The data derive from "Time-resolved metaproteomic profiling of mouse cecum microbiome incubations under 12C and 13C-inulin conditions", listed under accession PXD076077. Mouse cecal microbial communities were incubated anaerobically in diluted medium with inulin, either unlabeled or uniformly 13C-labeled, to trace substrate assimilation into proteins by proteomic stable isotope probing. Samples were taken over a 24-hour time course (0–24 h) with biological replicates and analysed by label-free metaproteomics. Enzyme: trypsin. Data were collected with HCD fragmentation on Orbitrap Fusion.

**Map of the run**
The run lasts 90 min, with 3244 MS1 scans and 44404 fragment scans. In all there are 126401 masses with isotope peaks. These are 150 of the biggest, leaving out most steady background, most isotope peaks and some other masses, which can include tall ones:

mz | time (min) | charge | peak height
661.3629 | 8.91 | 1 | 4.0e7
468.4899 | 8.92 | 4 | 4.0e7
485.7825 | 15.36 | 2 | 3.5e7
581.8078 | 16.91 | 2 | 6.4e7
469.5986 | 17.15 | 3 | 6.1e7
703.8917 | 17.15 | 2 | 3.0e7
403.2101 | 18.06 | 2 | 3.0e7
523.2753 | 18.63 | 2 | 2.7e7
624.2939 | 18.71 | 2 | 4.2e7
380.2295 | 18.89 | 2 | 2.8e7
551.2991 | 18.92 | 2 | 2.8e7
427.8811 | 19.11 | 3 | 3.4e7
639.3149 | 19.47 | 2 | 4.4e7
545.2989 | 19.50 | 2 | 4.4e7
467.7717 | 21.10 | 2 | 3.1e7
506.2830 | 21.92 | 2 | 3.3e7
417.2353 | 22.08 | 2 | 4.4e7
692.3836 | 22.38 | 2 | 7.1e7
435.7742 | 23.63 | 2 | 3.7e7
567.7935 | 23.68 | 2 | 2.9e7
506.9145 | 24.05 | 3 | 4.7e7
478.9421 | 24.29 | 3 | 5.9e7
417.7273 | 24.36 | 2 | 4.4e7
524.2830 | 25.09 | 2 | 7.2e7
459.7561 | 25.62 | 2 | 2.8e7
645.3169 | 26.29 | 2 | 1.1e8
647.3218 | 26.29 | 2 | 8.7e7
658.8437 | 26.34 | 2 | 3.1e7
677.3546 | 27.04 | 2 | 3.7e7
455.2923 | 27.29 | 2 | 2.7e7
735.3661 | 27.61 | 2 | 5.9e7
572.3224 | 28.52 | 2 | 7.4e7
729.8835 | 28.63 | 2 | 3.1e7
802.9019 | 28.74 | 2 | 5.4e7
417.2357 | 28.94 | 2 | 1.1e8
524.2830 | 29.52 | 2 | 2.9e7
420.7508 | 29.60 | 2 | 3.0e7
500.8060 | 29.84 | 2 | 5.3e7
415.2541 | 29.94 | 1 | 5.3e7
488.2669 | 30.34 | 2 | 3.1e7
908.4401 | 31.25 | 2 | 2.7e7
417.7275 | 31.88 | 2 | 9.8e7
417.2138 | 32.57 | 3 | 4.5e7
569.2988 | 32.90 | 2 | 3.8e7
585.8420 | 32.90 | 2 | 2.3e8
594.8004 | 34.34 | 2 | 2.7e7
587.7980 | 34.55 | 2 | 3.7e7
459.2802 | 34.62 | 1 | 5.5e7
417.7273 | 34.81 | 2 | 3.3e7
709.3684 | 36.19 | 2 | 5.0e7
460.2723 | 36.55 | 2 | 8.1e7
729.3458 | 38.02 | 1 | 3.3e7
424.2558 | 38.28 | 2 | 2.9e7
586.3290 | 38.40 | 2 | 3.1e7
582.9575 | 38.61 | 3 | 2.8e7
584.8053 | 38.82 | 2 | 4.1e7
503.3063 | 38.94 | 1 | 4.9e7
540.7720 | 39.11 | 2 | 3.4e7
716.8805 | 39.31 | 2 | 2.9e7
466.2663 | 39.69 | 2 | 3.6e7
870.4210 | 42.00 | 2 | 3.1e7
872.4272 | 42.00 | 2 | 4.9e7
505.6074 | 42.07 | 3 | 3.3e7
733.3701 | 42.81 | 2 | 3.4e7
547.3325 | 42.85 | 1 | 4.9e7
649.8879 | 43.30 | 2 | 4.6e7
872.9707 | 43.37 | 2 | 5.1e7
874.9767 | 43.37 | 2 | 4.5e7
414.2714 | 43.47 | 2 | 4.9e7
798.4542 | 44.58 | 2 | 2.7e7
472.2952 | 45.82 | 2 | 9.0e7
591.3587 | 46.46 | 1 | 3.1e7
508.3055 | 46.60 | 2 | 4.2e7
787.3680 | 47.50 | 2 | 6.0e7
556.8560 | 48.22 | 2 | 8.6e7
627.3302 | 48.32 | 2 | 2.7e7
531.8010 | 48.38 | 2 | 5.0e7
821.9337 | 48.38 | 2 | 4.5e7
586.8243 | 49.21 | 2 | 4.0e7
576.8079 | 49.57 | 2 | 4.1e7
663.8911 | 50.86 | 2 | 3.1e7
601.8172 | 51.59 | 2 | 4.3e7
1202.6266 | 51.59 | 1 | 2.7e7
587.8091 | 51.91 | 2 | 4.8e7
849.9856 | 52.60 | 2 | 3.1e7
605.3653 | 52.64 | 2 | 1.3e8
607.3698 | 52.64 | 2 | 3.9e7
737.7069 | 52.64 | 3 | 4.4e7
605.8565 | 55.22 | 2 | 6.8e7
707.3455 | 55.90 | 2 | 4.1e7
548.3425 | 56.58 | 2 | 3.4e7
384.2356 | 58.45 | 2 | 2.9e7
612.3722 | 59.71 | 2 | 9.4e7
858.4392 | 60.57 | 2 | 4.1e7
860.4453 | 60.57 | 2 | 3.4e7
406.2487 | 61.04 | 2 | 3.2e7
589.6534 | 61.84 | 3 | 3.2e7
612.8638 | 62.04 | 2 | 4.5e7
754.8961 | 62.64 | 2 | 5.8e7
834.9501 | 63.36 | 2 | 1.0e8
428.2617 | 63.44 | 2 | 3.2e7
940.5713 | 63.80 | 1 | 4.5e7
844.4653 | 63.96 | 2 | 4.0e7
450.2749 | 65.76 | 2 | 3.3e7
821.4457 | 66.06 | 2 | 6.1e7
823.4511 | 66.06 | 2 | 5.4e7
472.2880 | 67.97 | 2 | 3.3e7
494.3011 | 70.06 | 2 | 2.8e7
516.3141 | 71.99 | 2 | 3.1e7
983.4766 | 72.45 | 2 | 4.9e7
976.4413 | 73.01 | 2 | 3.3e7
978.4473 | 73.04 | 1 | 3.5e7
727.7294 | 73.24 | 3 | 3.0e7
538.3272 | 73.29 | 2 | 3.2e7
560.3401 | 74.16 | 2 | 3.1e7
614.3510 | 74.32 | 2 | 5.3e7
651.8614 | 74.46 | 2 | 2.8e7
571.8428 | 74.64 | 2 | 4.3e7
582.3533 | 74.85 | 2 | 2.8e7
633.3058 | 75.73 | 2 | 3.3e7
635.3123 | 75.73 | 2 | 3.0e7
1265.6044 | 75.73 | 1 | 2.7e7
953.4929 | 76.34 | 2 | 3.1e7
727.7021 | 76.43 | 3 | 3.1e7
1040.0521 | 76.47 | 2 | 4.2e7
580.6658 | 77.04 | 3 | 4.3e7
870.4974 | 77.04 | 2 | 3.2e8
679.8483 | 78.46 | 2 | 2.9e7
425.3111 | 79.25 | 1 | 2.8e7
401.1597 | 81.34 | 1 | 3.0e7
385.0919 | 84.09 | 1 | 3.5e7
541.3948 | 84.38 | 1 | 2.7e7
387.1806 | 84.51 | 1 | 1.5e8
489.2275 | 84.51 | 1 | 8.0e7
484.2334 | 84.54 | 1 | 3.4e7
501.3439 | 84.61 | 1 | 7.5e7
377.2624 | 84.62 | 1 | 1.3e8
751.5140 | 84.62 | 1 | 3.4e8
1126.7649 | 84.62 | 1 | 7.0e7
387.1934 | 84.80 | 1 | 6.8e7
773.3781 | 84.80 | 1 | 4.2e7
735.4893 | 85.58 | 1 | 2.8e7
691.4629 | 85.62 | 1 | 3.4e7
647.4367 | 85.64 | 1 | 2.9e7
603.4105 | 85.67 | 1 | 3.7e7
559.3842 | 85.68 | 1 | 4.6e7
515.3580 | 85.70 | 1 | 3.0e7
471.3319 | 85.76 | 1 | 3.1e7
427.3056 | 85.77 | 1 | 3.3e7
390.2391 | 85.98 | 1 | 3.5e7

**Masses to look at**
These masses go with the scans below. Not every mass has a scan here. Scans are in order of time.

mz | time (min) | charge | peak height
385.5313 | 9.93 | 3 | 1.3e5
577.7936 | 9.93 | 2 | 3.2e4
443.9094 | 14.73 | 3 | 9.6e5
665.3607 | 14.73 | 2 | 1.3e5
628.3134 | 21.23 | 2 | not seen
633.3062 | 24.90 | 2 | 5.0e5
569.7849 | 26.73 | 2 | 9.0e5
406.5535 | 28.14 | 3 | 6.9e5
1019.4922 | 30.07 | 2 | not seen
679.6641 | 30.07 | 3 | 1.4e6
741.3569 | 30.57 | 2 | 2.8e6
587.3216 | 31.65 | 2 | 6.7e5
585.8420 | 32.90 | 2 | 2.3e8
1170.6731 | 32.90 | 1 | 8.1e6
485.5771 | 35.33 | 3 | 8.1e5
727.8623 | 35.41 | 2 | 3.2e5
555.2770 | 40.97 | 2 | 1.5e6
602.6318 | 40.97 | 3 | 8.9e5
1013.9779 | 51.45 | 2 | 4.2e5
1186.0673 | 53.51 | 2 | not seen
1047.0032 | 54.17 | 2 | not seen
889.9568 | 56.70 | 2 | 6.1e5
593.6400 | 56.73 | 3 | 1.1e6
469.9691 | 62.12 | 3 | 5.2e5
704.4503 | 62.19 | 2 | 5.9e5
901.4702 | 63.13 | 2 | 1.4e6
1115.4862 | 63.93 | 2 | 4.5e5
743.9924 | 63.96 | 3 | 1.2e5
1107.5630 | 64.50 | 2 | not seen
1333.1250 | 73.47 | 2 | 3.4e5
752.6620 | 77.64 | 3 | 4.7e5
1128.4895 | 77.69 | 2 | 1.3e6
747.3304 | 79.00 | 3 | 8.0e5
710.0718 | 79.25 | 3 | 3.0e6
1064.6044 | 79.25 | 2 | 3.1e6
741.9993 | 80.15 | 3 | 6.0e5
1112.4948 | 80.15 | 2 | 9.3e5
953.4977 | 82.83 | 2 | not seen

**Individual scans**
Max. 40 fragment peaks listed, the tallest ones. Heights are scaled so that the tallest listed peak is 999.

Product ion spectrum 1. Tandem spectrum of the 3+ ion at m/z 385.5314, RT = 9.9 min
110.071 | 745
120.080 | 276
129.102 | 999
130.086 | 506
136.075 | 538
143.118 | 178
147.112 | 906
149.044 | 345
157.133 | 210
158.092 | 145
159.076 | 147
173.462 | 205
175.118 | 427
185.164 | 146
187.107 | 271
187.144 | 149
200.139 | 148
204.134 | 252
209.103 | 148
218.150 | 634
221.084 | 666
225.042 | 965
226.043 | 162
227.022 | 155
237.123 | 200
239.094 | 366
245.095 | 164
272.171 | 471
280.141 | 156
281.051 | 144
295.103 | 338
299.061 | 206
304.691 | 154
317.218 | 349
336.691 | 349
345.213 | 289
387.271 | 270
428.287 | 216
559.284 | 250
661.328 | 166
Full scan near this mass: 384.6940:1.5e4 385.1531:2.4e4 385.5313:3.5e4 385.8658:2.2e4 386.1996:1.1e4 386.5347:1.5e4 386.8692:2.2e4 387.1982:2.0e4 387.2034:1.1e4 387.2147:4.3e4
First choice: AAHDSGDALVAK
Confidence in the match: 90%
Marked peaks: 110.071: H immonium | 129.102: y1-18 | 130.086: y1-17 | 147.112: y1 | 200.139: y2-18 | 218.150: y2 | 280.141: b3 | 317.218: y3

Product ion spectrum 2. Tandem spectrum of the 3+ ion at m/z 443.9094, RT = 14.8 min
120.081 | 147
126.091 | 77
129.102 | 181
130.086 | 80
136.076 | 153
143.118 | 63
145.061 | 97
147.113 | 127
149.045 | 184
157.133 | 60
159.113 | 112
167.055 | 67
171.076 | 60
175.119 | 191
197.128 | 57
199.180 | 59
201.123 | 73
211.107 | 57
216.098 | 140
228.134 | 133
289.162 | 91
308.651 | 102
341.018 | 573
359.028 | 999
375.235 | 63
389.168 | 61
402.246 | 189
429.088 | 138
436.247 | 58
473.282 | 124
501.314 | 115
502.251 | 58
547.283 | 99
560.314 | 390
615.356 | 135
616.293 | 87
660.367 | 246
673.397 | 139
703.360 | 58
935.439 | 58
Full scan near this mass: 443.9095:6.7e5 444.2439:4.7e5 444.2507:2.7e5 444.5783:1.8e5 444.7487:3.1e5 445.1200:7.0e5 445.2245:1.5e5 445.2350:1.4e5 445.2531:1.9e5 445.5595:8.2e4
First choice: GGHHLNVNVLNR
Confidence in the match: 99%
Marked peaks: 175.119: y1 | 289.162: y2 | 308.651: b6^2 | 389.168: b4 | 402.246: y3 | 501.314: y4 | 502.251: b5 | 615.356: y5 | 616.293: b6

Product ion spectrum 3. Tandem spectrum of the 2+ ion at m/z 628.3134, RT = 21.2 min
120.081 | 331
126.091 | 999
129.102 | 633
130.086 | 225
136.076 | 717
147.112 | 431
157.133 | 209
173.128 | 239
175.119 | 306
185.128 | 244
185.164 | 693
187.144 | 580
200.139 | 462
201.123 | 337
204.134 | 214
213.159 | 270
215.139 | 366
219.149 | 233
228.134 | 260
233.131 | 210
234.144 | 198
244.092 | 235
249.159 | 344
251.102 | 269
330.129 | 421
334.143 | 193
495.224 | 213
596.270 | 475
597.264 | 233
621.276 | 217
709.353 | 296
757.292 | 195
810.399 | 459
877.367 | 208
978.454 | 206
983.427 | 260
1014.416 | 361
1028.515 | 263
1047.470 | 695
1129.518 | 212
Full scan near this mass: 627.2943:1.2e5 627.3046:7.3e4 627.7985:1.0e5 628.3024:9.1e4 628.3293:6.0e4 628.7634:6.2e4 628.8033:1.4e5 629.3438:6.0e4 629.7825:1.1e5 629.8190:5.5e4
First choice: VDDLTITGGM(ox)SK with an M+3 precursor
Confidence in the match: 99%
Marked peaks: 129.102: y1-18 | 130.086: y1-17 | 147.112: y1 | 234.144: y2 | 330.129: b3 | 495.224: y5 | 596.270: y6 | 709.353: y7 | 810.399: y8

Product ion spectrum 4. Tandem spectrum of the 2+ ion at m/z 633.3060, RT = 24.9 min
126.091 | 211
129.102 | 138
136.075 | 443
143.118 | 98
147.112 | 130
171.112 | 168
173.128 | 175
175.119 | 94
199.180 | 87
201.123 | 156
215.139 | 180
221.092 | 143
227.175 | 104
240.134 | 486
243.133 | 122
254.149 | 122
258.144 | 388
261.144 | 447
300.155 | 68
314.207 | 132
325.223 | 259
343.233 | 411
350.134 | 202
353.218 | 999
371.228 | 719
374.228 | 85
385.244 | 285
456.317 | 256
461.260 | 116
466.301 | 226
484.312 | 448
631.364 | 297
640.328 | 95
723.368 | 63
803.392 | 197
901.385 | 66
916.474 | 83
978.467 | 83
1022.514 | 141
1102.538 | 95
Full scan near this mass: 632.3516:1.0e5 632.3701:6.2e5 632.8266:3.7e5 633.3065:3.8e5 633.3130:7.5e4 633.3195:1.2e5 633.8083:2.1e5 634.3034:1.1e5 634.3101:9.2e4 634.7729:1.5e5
First choice: YGEIYTTYQK
Confidence in the match: 99%
Marked peaks: 129.102: y1-18 | 136.075: Y immonium | 147.112: y1 | 221.092: b2 | 258.144: y2-17 | 350.134: b3 | 640.328: y5 | 803.392: y6 | 916.474: y7 | 1102.538: y9

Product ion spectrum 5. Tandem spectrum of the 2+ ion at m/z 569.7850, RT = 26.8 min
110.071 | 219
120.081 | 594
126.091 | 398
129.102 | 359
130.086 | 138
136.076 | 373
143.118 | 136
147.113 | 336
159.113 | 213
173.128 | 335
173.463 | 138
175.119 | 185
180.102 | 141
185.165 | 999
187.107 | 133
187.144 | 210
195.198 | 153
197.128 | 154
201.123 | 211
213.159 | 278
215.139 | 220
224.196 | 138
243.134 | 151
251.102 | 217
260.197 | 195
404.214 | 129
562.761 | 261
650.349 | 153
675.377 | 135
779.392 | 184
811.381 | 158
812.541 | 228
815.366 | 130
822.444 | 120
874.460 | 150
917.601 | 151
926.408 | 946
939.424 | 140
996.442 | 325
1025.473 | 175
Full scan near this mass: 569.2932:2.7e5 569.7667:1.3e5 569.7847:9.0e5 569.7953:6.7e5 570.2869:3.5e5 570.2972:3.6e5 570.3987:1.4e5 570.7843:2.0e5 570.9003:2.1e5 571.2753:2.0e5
First choice: LVDSDAYDIK
Confidence in the match: 99%
Marked peaks: 129.102: y1-18 | 130.086: y1-17 | 136.076: Y immonium | 147.113: y1 | 185.165: a2 | 213.159: b2 | 260.197: y2 | 811.381: y7 | 926.408: y8 | 1025.473: y9

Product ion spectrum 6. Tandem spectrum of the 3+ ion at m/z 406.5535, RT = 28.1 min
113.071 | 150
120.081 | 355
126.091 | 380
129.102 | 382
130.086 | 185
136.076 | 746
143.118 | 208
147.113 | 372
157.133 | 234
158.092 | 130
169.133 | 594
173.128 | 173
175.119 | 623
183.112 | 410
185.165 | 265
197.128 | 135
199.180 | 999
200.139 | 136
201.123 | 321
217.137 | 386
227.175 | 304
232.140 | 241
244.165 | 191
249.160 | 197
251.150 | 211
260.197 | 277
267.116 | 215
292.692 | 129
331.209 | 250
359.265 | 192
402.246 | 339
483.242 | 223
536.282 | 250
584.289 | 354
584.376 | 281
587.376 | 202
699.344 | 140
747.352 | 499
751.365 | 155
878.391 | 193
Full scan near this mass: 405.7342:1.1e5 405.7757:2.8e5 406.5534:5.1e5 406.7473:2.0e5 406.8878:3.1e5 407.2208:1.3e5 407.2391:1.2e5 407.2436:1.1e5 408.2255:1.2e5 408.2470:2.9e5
First choice: LLLMYTGNHR
Confidence in the match: 99%
Marked peaks: 136.076: Y immonium | 158.092: y1-17 | 175.119: y1 | 199.180: a2 | 227.175: b2 | 483.242: y4 | 584.289: y5 | 747.352: y6 | 878.391: y7

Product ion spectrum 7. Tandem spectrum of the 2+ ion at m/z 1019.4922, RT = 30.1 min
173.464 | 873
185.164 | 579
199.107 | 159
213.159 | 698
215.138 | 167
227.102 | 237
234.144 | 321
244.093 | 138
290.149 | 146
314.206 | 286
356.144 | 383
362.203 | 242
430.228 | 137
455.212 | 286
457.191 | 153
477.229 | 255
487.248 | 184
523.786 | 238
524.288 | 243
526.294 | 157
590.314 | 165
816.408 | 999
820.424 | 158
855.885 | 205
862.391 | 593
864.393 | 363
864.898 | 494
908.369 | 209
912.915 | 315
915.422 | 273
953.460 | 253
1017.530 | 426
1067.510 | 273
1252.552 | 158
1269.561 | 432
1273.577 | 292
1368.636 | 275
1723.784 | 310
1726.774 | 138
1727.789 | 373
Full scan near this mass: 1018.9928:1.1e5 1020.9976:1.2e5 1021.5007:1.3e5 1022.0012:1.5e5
First choice: VLTPEEVSDNHPEIDQSK with an M+1 precursor
Confidence in the match: 99%
Marked peaks: 185.164: a2 | 199.107: internal-TP | 213.159: b2 | 215.138: internal-LT | 227.102: internal-PE | 234.144: y2 | 244.093: internal-DQ | 314.206: b3 | 356.144: internal-PEE | 362.203: y3 | 455.212: internal-PEEV | 457.191: internal-TPEE | 477.229: y4 | 590.314: y5 | 816.408: y7 | 862.391: y15^2 | 912.915: y16^2 | 953.460: y8 | 1067.510: y9 | 1252.552: y11-17 | 1269.561: y11 | 1368.636: y12 | 1723.784: y15

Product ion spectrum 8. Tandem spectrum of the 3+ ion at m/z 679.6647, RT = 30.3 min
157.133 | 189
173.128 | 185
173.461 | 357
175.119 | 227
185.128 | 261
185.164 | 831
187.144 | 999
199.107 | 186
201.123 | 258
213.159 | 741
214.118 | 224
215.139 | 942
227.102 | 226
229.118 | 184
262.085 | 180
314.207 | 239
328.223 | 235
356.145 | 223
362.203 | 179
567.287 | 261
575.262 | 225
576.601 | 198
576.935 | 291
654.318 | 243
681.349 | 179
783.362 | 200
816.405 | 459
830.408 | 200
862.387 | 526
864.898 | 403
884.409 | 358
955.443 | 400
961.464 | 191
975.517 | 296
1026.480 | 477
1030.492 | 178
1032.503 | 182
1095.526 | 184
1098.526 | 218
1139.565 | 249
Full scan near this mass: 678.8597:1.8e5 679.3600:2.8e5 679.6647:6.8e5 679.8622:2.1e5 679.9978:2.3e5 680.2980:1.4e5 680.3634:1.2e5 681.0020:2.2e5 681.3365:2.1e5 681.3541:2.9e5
First choice: VLTPEEVSDNHPEIDQSK
Confidence in the match: 60%
Marked peaks: 185.164: a2 | 213.159: b2 | 314.207: b3 | 356.145: internal-PEE | 362.203: y3 | 575.262: y15^3 | 816.405: y7 | 862.387: y15^2

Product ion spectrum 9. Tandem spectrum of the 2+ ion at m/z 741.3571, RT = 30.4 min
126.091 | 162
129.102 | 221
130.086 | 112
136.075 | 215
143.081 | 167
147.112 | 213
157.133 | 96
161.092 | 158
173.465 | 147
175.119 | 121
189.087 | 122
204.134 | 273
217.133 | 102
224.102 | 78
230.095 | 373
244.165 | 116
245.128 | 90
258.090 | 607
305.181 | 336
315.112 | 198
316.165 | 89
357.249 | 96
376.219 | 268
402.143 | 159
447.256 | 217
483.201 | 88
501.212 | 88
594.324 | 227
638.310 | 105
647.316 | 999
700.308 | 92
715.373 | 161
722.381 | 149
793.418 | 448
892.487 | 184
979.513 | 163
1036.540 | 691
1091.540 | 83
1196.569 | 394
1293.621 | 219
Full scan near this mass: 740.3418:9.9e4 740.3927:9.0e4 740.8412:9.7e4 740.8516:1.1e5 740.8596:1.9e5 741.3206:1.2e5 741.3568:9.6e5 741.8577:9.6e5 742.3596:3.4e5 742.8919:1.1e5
First choice: STPC(cam)GSVAQFAATGK
Confidence in the match: 99%
Marked peaks: 129.102: y1-18 | 130.086: y1-17 | 143.081: internal-AA | 147.112: y1 | 161.092: a2 | 189.087: b2 | 204.134: y2 | 230.095: internal-PC(cam)-28 | 258.090: internal-PC(cam) | 305.181: y3 | 315.112: internal-PC(cam)G | 376.219: y4 | 402.143: internal-PC(cam)GS | 447.256: y5 | 501.212: internal-PC(cam)GSV | 594.324: y6 | 638.310: y13-18^2 | 647.316: y13^2 | 722.381: y7 | 793.418: y8 | 892.487: y9 | 979.513: y10 | 1036.540: y11 | 1196.569: y12 | 1293.621: y13

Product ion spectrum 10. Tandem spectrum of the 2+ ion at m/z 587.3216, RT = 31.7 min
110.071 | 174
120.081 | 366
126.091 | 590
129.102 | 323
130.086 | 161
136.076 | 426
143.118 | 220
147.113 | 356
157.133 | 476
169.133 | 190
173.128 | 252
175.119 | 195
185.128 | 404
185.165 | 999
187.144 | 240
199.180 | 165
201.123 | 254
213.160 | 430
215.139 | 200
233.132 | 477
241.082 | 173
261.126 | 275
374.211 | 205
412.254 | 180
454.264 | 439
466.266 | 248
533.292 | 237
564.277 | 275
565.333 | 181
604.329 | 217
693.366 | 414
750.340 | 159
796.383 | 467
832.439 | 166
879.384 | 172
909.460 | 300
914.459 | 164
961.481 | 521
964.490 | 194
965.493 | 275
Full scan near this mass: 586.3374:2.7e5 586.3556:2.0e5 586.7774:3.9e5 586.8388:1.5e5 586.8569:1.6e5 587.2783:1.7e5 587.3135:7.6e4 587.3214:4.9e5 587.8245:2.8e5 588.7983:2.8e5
First choice: LVEDLAN(deam)GTIK
Confidence in the match: 90%
Marked peaks: 129.102: y1-18 | 130.086: y1-17 | 147.113: y1 | 185.165: a2 | 213.160: b2 | 533.292: y5 | 604.329: y6 | 832.439: y8 | 961.481: y9

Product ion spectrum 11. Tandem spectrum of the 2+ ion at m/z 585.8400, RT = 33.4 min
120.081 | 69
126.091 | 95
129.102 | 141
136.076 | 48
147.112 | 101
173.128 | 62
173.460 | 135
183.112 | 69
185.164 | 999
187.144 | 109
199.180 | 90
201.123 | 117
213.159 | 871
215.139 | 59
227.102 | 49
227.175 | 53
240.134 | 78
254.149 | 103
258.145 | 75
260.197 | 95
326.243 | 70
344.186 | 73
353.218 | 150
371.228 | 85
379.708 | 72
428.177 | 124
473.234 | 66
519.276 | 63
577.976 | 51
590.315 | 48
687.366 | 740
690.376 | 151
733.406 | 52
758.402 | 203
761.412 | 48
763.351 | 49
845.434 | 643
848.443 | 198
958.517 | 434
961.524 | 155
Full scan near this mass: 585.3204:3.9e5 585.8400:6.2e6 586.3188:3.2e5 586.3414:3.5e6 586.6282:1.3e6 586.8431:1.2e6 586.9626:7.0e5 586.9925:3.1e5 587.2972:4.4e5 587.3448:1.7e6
First choice: VLISAPAGSDLK
Confidence in the match: 99%
Marked peaks: 129.102: y1-18 | 147.112: y1 | 173.128: internal-IS-28 | 183.112: internal-IS-18 | 185.164: a2 | 199.180: internal-LI-28 | 201.123: internal-IS | 213.159: b2 | 227.175: internal-LI | 240.134: internal-APA | 260.197: y2 | 326.243: b3 | 344.186: y7^2 | 379.708: y8^2 | 428.177: internal-PAGSD | 519.276: y5 | 590.315: y6 | 687.366: y7 | 758.402: y8 | 845.434: y9 | 958.517: y10

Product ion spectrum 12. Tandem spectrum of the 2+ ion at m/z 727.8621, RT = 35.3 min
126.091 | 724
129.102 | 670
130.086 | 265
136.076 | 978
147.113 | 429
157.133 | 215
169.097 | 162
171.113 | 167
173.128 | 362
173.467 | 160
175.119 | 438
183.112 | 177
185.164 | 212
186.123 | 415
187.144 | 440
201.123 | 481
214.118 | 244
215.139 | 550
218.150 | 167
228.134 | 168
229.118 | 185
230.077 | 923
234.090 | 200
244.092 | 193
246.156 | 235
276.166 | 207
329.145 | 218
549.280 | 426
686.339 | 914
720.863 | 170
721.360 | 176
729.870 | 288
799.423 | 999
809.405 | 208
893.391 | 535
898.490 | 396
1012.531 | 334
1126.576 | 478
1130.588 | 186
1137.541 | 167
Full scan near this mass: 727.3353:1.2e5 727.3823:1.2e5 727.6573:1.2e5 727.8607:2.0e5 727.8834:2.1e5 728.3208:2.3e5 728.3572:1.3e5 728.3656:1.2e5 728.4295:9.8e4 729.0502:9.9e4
First choice: DNVNNVIHC(cam)ITR
Confidence in the match: 99%
Marked peaks: 175.119: y1 | 230.077: b2 | 276.166: y2 | 329.145: b3 | 549.280: y4 | 686.339: y5 | 799.423: y6 | 898.490: y7 | 1012.531: y8 | 1126.576: y9

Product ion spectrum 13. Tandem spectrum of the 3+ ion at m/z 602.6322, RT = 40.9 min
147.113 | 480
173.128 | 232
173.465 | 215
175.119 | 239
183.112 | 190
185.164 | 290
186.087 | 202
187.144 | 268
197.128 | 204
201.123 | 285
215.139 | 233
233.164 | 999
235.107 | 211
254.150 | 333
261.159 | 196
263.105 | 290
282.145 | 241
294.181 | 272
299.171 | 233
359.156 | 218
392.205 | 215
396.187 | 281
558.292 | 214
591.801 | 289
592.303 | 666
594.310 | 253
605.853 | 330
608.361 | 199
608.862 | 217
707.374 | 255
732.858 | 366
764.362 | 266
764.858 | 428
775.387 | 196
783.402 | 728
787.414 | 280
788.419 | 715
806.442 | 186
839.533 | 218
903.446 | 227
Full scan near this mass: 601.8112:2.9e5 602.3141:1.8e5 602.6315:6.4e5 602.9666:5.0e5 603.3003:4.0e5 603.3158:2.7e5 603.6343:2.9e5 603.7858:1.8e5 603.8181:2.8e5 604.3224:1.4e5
First choice: FIQM(ox)YSDVVM(ox)EVGKK
Confidence in the match: 90%
Marked peaks: 147.113: y1 | 233.164: a2 | 261.159: b2 | 707.374: y6 | 764.362: y13-18^2 | 764.858: y13-17^2 | 788.419: y7-18 | 806.442: y7 | 903.446: parent^2

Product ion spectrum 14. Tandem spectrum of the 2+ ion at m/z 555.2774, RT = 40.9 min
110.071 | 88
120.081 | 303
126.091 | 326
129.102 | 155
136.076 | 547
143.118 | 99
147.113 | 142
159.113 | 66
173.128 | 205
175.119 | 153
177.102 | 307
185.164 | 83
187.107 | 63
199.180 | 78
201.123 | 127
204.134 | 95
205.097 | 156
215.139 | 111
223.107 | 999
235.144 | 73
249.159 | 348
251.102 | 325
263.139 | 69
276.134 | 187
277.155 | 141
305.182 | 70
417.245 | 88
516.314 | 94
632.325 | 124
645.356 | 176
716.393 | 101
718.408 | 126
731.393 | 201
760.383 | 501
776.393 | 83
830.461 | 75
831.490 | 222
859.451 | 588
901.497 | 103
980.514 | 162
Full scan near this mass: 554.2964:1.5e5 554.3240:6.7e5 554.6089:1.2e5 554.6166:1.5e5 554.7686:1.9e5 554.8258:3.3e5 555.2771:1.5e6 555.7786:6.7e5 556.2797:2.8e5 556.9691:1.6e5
First choice: SYVDEVIER
Confidence in the match: 99%
Marked peaks: 136.076: Y immonium | 175.119: y1 | 223.107: a2 | 235.144: internal-YV-28 | 251.102: b2 | 263.139: internal-YV | 417.245: y3 | 516.314: y4 | 645.356: y5 | 760.383: y6 | 859.451: y7

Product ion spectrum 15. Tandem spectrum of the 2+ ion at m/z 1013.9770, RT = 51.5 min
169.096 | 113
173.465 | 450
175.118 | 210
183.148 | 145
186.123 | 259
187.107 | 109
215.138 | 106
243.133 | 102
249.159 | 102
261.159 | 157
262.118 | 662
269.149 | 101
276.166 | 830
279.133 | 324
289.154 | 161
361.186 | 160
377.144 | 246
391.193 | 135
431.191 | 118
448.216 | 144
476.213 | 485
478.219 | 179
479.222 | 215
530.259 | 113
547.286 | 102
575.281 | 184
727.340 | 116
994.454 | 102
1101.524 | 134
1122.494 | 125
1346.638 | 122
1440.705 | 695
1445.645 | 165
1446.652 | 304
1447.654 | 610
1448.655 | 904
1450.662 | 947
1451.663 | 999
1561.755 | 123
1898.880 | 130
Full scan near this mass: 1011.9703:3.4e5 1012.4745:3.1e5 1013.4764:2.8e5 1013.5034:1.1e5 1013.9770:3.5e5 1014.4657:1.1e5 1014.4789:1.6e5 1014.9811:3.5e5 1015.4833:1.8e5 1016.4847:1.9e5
First choice: unidentified

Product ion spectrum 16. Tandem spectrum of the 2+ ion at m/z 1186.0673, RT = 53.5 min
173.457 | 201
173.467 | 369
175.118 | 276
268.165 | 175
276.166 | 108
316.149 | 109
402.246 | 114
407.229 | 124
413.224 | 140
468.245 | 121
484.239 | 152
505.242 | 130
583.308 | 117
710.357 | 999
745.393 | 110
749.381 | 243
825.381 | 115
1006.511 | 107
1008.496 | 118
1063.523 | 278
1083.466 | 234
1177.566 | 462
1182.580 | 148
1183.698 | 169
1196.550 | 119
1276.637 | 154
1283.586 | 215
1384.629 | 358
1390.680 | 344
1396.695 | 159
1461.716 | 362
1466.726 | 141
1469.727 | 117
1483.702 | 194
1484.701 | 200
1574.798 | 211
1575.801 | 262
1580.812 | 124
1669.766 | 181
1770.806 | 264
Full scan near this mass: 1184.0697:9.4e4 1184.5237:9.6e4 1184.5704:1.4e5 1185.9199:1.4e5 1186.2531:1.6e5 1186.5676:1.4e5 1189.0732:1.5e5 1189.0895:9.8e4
First choice: ATISEVTGEVTSIEEDPAEHTR
Confidence in the match: 99%
Marked peaks: 175.118: y1 | 268.165: b3-18 | 276.166: y2 | 316.149: internal-SEV | 413.224: y3 | 484.239: b5-18 | 583.308: b6-18 | 710.357: y6 | 825.381: y7 | 1083.466: y9 | 1196.550: y10 | 1283.586: y11 | 1384.629: y12 | 1483.702: y13 | 1484.701: y13 M+1 | 1669.766: y15 | 1770.806: y16

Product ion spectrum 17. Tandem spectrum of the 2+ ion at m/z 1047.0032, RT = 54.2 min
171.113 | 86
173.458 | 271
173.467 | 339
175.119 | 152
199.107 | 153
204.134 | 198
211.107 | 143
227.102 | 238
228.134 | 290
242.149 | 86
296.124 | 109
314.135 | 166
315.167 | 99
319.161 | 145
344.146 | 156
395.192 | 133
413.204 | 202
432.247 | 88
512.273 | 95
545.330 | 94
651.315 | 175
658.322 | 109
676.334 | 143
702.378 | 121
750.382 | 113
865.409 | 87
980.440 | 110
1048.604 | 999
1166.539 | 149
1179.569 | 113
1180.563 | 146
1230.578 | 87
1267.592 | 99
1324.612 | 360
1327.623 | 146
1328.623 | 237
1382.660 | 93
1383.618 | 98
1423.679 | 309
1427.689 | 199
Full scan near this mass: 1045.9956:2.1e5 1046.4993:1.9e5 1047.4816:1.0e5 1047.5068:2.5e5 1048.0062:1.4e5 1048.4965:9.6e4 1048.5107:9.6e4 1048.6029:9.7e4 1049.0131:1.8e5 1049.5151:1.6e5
First choice: SGLPESVVGTSVDDVC(cam)GSSLK
Confidence in the match: 90%
Marked peaks: 651.315: y6 | 750.382: y7 | 865.409: y8 | 980.440: y9 | 1166.539: y11 | 1267.592: y12 | 1324.612: y13 | 1423.679: y14

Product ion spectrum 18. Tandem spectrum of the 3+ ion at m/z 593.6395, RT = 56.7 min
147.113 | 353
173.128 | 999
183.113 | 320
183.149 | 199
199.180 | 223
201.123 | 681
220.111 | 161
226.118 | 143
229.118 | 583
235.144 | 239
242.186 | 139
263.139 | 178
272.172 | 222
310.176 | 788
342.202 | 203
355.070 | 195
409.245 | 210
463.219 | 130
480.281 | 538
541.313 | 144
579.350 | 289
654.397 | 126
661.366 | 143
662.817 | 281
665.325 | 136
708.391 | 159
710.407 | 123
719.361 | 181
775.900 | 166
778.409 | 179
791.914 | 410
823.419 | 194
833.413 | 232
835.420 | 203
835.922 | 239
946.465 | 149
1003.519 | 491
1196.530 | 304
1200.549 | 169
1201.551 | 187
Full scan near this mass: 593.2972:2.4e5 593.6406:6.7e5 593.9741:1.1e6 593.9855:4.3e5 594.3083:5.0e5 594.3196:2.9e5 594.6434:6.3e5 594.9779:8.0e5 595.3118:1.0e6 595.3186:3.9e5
First choice: LDLLKDEEDEVAVYK
Confidence in the match: 99%
Marked peaks: 147.113: y1 | 201.123: a2 | 229.118: b2 | 235.144: internal-VY-28 | 242.186: internal-LK | 263.139: internal-VY | 310.176: y2 | 342.202: b3 | 409.245: y3 | 480.281: y4 | 579.350: y5 | 662.817: y11^2 | 708.391: y6 | 719.361: y12^2 | 775.900: y13^2 | 823.419: y7 | 833.413: y14^2 | 1196.530: y10

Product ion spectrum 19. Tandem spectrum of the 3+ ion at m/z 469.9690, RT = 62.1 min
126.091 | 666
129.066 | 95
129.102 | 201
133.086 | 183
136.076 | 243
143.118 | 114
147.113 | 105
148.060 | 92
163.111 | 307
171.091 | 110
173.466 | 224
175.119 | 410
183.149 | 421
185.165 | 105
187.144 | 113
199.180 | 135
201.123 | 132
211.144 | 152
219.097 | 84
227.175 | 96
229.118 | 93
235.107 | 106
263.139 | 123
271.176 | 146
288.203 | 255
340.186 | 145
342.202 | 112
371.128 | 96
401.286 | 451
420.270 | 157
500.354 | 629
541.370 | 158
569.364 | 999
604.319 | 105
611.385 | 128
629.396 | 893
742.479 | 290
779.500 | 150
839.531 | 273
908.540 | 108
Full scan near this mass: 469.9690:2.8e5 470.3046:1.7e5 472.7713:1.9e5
First choice: KVEIVPLEVIIR
Confidence in the match: 99%
Marked peaks: 175.119: y1 | 199.180: internal-II-28 | 201.123: internal-VE-28 | 211.144: b2-17 | 227.175: internal-II | 229.118: internal-VE | 271.176: y2-17 | 288.203: y2 | 340.186: b3-17 | 342.202: internal-VEI | 401.286: y3 | 420.270: y7^2 | 500.354: y4 | 541.370: a5 | 569.364: b5 | 611.385: y5-18 | 629.396: y5 | 742.479: y6 | 779.500: b7 | 839.531: y7 | 908.540: b8

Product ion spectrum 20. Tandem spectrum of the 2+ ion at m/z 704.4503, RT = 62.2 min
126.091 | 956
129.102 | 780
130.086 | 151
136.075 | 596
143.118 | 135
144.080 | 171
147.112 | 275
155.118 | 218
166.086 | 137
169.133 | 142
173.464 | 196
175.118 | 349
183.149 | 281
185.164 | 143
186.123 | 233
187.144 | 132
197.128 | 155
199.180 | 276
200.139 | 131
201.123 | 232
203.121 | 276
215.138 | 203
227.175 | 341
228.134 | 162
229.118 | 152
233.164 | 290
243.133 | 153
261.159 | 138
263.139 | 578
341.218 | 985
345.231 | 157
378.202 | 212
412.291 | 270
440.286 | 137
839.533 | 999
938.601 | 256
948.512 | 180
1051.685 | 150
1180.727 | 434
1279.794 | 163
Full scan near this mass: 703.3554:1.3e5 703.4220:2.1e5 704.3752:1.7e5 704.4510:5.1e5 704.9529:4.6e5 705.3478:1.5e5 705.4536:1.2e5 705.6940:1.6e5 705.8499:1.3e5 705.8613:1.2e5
First choice: KVEIVPLEVIIR
Confidence in the match: 99%
Marked peaks: 175.118: y1 | 839.533: y7 | 938.601: y8 | 1051.685: y9 | 1180.727: y10 | 1279.794: y11

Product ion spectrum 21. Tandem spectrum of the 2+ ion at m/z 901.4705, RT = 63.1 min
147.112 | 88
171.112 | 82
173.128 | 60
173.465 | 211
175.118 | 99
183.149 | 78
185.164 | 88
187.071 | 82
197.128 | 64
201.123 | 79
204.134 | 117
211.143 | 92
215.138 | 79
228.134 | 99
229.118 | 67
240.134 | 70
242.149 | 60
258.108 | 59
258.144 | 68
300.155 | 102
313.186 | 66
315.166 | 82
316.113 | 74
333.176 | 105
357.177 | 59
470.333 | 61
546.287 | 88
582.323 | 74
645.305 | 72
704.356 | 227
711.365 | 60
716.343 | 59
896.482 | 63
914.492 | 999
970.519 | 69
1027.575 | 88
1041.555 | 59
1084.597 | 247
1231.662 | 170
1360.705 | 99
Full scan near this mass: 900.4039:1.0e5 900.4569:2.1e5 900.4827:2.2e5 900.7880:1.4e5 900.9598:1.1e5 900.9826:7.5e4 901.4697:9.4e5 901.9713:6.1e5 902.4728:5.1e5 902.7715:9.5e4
First choice: AALGEEFGLPIGTNVEGK
Confidence in the match: 99%
Marked peaks: 147.112: y1 | 171.112: internal-LG | 183.149: internal-LP-28 | 187.071: internal-GE | 201.123: internal-VE-28 | 204.134: y2 | 211.143: internal-LP | 229.118: internal-VE | 242.149: internal-ALG | 300.155: internal-LGE | 313.186: b4 | 315.166: y3-18 | 316.113: internal-GEE | 333.176: y3 | 546.287: y5 | 582.323: internal-PIGTNV | 704.356: y7 | 896.482: y9-18 | 914.492: y9 | 1027.575: y10 | 1084.597: y11 | 1231.662: y12 | 1360.705: y13

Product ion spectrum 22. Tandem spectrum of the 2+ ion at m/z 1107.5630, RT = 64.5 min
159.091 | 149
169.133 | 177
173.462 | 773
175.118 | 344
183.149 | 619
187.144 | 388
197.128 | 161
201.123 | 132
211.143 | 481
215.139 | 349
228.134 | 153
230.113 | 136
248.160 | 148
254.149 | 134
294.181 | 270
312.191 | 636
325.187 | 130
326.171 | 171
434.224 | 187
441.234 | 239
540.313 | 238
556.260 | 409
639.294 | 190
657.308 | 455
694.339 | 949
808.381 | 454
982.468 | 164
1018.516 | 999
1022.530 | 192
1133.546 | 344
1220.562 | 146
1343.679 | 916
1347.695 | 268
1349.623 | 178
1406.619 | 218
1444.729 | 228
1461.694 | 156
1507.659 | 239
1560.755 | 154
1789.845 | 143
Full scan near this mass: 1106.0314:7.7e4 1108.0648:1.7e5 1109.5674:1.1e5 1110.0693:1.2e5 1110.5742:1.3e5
First choice: TLPITEDTPLDPINPYGETK
Confidence in the match: 99%
Marked peaks: 183.149: internal-LP-28 | 187.144: a2 | 197.128: b2-18 | 211.143: internal-LP | 215.139: b2 | 228.134: internal-IN | 248.160: y2 | 294.181: b3-18 | 312.191: b3 | 325.187: internal-PIN | 326.171: internal-PLD | 434.224: y4 | 441.234: internal-PITE | 556.260: internal-PITED | 657.308: internal-PITEDT | 694.339: y6 | 808.381: y7 | 1018.516: y9 | 1133.546: y10 | 1343.679: y12 | 1444.729: y13 | 1789.845: y16

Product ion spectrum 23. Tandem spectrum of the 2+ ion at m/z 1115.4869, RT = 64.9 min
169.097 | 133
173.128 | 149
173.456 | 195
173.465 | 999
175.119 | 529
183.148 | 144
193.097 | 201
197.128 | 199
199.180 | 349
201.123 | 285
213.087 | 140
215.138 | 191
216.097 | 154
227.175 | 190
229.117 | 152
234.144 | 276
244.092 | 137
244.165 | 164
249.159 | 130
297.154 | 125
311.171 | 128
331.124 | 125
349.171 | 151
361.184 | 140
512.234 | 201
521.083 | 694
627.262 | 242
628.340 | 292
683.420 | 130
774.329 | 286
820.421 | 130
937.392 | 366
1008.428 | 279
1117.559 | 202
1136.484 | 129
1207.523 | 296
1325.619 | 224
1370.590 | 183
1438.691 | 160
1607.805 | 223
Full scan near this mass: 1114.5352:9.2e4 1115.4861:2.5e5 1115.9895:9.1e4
First choice: IIGDNTDMYAQAYFDYDSK
Confidence in the match: 99%
Marked peaks: 199.180: a2 | 227.175: b2 | 234.144: y2 | 331.124: internal-DNT | 349.171: y3 | 512.234: y4 | 627.262: y5 | 774.329: y6 | 937.392: y7 | 1008.428: y8 | 1136.484: y9 | 1207.523: y10 | 1370.590: y11

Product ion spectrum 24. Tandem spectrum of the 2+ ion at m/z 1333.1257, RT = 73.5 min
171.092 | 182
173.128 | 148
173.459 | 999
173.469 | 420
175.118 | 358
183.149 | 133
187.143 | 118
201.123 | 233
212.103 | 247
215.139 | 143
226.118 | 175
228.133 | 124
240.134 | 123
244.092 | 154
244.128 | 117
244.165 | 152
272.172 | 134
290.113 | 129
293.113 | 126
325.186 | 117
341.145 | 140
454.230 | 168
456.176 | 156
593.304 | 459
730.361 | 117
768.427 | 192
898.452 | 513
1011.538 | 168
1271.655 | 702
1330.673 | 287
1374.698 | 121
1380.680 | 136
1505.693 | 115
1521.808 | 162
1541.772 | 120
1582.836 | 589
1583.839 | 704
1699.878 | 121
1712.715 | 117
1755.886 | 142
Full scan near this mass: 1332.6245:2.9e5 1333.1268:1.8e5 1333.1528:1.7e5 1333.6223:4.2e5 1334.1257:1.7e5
First choice: GSYYEYFGDPLTPYLPAHPSSFR with an M+1 precursor
Confidence in the match: 90%
Marked peaks: 175.118: y1 | 290.113: b3-18 | 456.176: internal-YYE | 593.304: y5 | 730.361: y6 | 898.452: y8 | 1011.538: y9 | 1271.655: y11 | 1582.836: y14 | 1583.839: y14 M+1

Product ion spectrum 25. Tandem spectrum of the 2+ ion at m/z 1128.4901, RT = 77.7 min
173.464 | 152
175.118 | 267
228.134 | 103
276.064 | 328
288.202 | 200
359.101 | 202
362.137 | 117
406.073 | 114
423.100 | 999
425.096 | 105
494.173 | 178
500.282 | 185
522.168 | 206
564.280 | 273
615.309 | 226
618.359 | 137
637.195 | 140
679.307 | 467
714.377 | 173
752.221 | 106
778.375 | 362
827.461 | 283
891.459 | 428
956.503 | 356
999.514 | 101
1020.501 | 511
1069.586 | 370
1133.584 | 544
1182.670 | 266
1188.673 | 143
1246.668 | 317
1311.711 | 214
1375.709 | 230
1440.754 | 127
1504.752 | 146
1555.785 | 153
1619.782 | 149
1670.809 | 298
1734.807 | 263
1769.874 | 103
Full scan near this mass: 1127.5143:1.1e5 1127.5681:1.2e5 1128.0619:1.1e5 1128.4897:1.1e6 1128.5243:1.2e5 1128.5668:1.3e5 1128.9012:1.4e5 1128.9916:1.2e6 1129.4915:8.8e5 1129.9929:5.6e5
First choice: C(cam)DM(ox)VDDEELLELVDM(ox)EIR
Confidence in the match: 99%
Marked peaks: 175.118: y1 | 276.064: b2 | 288.202: y2 | 359.101: b3-64 | 362.137: internal-DM(ox)V | 423.100: b3 | 494.173: a4 | 500.282: y4-64 | 522.168: b4 | 564.280: y4 | 615.309: y5-64 | 637.195: b5 | 679.307: y5 | 714.377: y6-64 | 752.221: b6 | 778.375: y6 | 827.461: y7-64 | 891.459: y7 | 956.503: y8-64 | 1020.501: y8 | 1069.586: y9-64 | 1133.584: y9 | 1182.670: y10-64 | 1246.668: y10 | 1311.711: y11-64 | 1375.709: y11 | 1440.754: y12-64 | 1504.752: y12 | 1555.785: y13-64 | 1619.782: y13 | 1670.809: y14-64 | 1734.807: y14 | 1769.874: y15-64

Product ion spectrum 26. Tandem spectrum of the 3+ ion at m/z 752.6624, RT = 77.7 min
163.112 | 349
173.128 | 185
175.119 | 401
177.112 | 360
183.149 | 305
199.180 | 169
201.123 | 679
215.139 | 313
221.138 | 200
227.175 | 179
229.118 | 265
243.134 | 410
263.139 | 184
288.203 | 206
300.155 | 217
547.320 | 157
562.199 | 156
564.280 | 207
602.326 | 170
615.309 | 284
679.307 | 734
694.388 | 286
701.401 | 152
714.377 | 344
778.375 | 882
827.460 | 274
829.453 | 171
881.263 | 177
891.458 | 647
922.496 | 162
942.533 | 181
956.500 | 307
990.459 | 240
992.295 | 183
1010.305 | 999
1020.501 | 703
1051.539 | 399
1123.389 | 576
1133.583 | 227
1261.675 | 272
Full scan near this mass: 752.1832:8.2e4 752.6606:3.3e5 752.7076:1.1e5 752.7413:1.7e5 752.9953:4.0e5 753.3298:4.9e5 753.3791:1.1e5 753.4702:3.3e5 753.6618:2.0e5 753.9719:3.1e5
Same neutral mass as scan 25, at another charge and at about the same time. Shared peaks include scan 25's y1, y2, y4, y5, y6, y7, y8 and y9.
First choice: C(cam)DM(ox)VDDEELLELVDM(ox)EIR
Confidence in the match: 99%
Marked peaks: 175.119: y1 | 199.180: internal-LL-28 | 215.139: internal-EL-28 | 227.175: internal-LL | 243.134: internal-EL | 288.203: y2 | 564.280: y4 | 615.309: y5-64 | 679.307: y5 | 714.377: y6-64 | 778.375: y6 | 827.460: y7-64 | 881.263: b7 | 891.458: y7 | 956.500: y8-64 | 992.295: b8-18 | 1010.305: b8 | 1020.501: y8 | 1123.389: b9 | 1133.583: y9

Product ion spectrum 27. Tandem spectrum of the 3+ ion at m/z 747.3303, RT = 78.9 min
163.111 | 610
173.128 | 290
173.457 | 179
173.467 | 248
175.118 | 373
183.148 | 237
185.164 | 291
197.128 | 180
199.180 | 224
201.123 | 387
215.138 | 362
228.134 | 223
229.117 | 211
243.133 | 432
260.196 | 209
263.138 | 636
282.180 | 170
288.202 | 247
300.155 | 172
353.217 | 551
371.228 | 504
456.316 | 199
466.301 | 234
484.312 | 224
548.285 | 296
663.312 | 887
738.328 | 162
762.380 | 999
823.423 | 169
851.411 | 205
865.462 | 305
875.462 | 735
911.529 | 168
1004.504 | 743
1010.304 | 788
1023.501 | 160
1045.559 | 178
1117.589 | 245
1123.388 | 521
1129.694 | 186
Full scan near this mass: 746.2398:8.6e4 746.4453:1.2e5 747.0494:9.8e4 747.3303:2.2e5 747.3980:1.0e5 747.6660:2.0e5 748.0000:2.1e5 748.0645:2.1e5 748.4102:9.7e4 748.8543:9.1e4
Relative to scan 26, the neutral mass is about 16.00 Da lighter. Recurring here: scan 26's b8, b9, y1 and y2. Moved by the same mass: that scan's y4 to 548.285, y5 to 663.312, y6 to 762.380, y7 to 875.462, y8 to 1004.504.
First choice: C(cam)DM(ox)VDDEELLELVDMEIR
Confidence in the match: 99%
Marked peaks: 175.118: y1 | 215.138: internal-EL-28 | 243.133: internal-EL | 288.202: y2 | 548.285: y4 | 663.312: y5 | 762.380: y6 | 875.462: y7 | 1004.504: y8 | 1010.304: b8 | 1117.589: y9 | 1123.388: b9

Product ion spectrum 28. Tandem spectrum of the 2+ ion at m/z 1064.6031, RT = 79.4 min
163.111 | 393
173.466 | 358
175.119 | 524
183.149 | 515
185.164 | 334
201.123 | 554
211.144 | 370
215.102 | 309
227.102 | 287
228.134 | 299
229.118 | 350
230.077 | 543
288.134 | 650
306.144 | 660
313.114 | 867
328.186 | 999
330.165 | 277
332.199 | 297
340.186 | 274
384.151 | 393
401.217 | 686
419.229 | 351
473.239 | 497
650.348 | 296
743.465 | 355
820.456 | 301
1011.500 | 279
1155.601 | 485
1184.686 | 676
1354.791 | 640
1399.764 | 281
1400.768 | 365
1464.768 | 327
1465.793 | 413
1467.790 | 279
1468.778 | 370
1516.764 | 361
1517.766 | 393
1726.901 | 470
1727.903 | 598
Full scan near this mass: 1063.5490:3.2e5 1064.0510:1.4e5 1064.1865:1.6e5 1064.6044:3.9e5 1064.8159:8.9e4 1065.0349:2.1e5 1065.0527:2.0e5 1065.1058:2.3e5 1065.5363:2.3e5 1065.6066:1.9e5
First choice: AFSLVQQGIAQELGIVDIVK
Confidence in the match: 90%
Marked peaks: 288.134: b3-18 | 306.144: b3 | 328.186: internal-IVD | 401.217: b4-18 | 419.229: b4 | 743.465: y7 | 1184.686: y11 | 1354.791: y13

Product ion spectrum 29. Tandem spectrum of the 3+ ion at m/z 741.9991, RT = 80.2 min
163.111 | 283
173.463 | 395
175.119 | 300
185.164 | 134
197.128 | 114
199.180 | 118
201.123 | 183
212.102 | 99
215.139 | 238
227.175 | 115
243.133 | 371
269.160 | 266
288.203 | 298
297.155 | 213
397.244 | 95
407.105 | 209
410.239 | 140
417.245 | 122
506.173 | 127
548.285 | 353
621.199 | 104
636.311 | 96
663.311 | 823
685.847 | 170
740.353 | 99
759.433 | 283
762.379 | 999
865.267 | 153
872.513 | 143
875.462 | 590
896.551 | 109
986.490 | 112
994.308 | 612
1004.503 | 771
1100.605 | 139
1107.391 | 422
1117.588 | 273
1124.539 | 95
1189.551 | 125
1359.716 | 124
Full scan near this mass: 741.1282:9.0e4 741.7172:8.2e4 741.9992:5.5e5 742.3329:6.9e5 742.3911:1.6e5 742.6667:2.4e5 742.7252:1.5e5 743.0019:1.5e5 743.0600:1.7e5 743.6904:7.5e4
Compared with scan 27, the neutral mass is about 15.99 Da lighter. Shared peaks include that scan's y1, y2, y4, y5, y6, y7, y8 and y9. Moved by the same mass: that scan's b8 to 994.308, b9 to 1107.391.
First choice: C(cam)DMVDDEELLELVDMEIR
Confidence in the match: 99%
Marked peaks: 175.119: y1 | 199.180: internal-LL-28 | 215.139: internal-EL-28 | 227.175: internal-LL | 243.133: internal-EL | 288.203: y2 | 407.105: b3 | 417.245: y3 | 506.173: b4 | 548.285: y4 | 621.199: b5 | 663.311: y5 | 762.379: y6 | 865.267: b7 | 875.462: y7 | 986.490: y8-18 | 994.308: b8 | 1004.503: y8 | 1107.391: b9 | 1117.588: y9 | 1359.716: y11

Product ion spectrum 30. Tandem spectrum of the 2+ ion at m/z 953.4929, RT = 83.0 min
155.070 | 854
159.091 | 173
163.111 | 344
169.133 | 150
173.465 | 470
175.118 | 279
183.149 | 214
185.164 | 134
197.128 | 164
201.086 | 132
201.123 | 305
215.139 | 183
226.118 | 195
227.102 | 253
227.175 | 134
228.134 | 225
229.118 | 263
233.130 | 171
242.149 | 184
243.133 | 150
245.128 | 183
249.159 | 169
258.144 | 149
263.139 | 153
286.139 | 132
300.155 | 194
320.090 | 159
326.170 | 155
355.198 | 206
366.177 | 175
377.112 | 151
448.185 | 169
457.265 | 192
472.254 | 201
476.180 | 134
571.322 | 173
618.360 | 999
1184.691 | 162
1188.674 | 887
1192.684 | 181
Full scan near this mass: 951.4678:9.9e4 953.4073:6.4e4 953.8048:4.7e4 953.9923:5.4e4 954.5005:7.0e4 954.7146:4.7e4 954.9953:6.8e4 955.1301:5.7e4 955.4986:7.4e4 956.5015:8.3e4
First choice: GDM(ox)GVEIPFINVPFVQK
Confidence in the match: 90%
Marked peaks: 258.144: y2-17 | 286.139: internal-GVE | 320.090: b3 | 377.112: b4 | 448.185: a5 | 472.254: internal-PFIN | 476.180: b5 | 571.322: internal-PFINV | 618.360: y5 | 1188.674: y10

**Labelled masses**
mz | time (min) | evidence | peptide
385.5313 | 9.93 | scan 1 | AAHDSGDALVAK
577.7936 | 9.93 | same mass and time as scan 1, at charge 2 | AAHDSGDALVAK
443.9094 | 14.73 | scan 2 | GGHHLNVNVLNR
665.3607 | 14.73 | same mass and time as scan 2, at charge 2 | GGHHLNVNVLNR
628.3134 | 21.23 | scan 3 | VDDLTITGGM(ox)SK with an M+3 precursor
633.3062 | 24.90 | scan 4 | YGEIYTTYQK
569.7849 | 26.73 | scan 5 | LVDSDAYDIK
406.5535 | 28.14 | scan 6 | LLLMYTGNHR
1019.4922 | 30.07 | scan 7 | VLTPEEVSDNHPEIDQSK with an M+1 precursor
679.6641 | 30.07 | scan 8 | VLTPEEVSDNHPEIDQSK (uncertain)
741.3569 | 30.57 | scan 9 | STPC(cam)GSVAQFAATGK
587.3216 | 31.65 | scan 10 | LVEDLAN(deam)GTIK
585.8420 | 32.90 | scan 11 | VLISAPAGSDLK
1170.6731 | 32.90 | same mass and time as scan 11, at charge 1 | VLISAPAGSDLK
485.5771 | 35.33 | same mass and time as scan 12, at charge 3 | DNVNNVIHC(cam)ITR
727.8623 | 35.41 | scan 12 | DNVNNVIHC(cam)ITR
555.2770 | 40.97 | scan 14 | SYVDEVIER
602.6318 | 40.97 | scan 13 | FIQM(ox)YSDVVM(ox)EVGKK
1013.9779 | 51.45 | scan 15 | unknown
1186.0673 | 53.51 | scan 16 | ATISEVTGEVTSIEEDPAEHTR
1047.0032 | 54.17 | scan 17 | SGLPESVVGTSVDDVC(cam)GSSLK
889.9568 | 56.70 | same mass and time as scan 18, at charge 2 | LDLLKDEEDEVAVYK
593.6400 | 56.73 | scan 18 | LDLLKDEEDEVAVYK
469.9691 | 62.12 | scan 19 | KVEIVPLEVIIR
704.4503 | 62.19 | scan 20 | KVEIVPLEVIIR
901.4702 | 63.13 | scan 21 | AALGEEFGLPIGTNVEGK
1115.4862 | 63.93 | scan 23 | IIGDNTDMYAQAYFDYDSK
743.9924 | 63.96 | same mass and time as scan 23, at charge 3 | IIGDNTDMYAQAYFDYDSK
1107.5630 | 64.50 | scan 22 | TLPITEDTPLDPINPYGETK
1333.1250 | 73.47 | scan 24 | GSYYEYFGDPLTPYLPAHPSSFR with an M+1 precursor
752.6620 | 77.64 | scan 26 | C(cam)DM(ox)VDDEELLELVDM(ox)EIR
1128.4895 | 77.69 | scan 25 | C(cam)DM(ox)VDDEELLELVDM(ox)EIR
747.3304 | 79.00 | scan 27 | C(cam)DM(ox)VDDEELLELVDMEIR
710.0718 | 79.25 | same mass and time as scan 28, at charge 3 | AFSLVQQGIAQELGIVDIVK
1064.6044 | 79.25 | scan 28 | AFSLVQQGIAQELGIVDIVK
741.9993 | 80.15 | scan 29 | C(cam)DMVDDEELLELVDMEIR
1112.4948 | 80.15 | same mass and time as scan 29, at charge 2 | C(cam)DMVDDEELLELVDMEIR
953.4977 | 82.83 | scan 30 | GDM(ox)GVEIPFINVPFVQK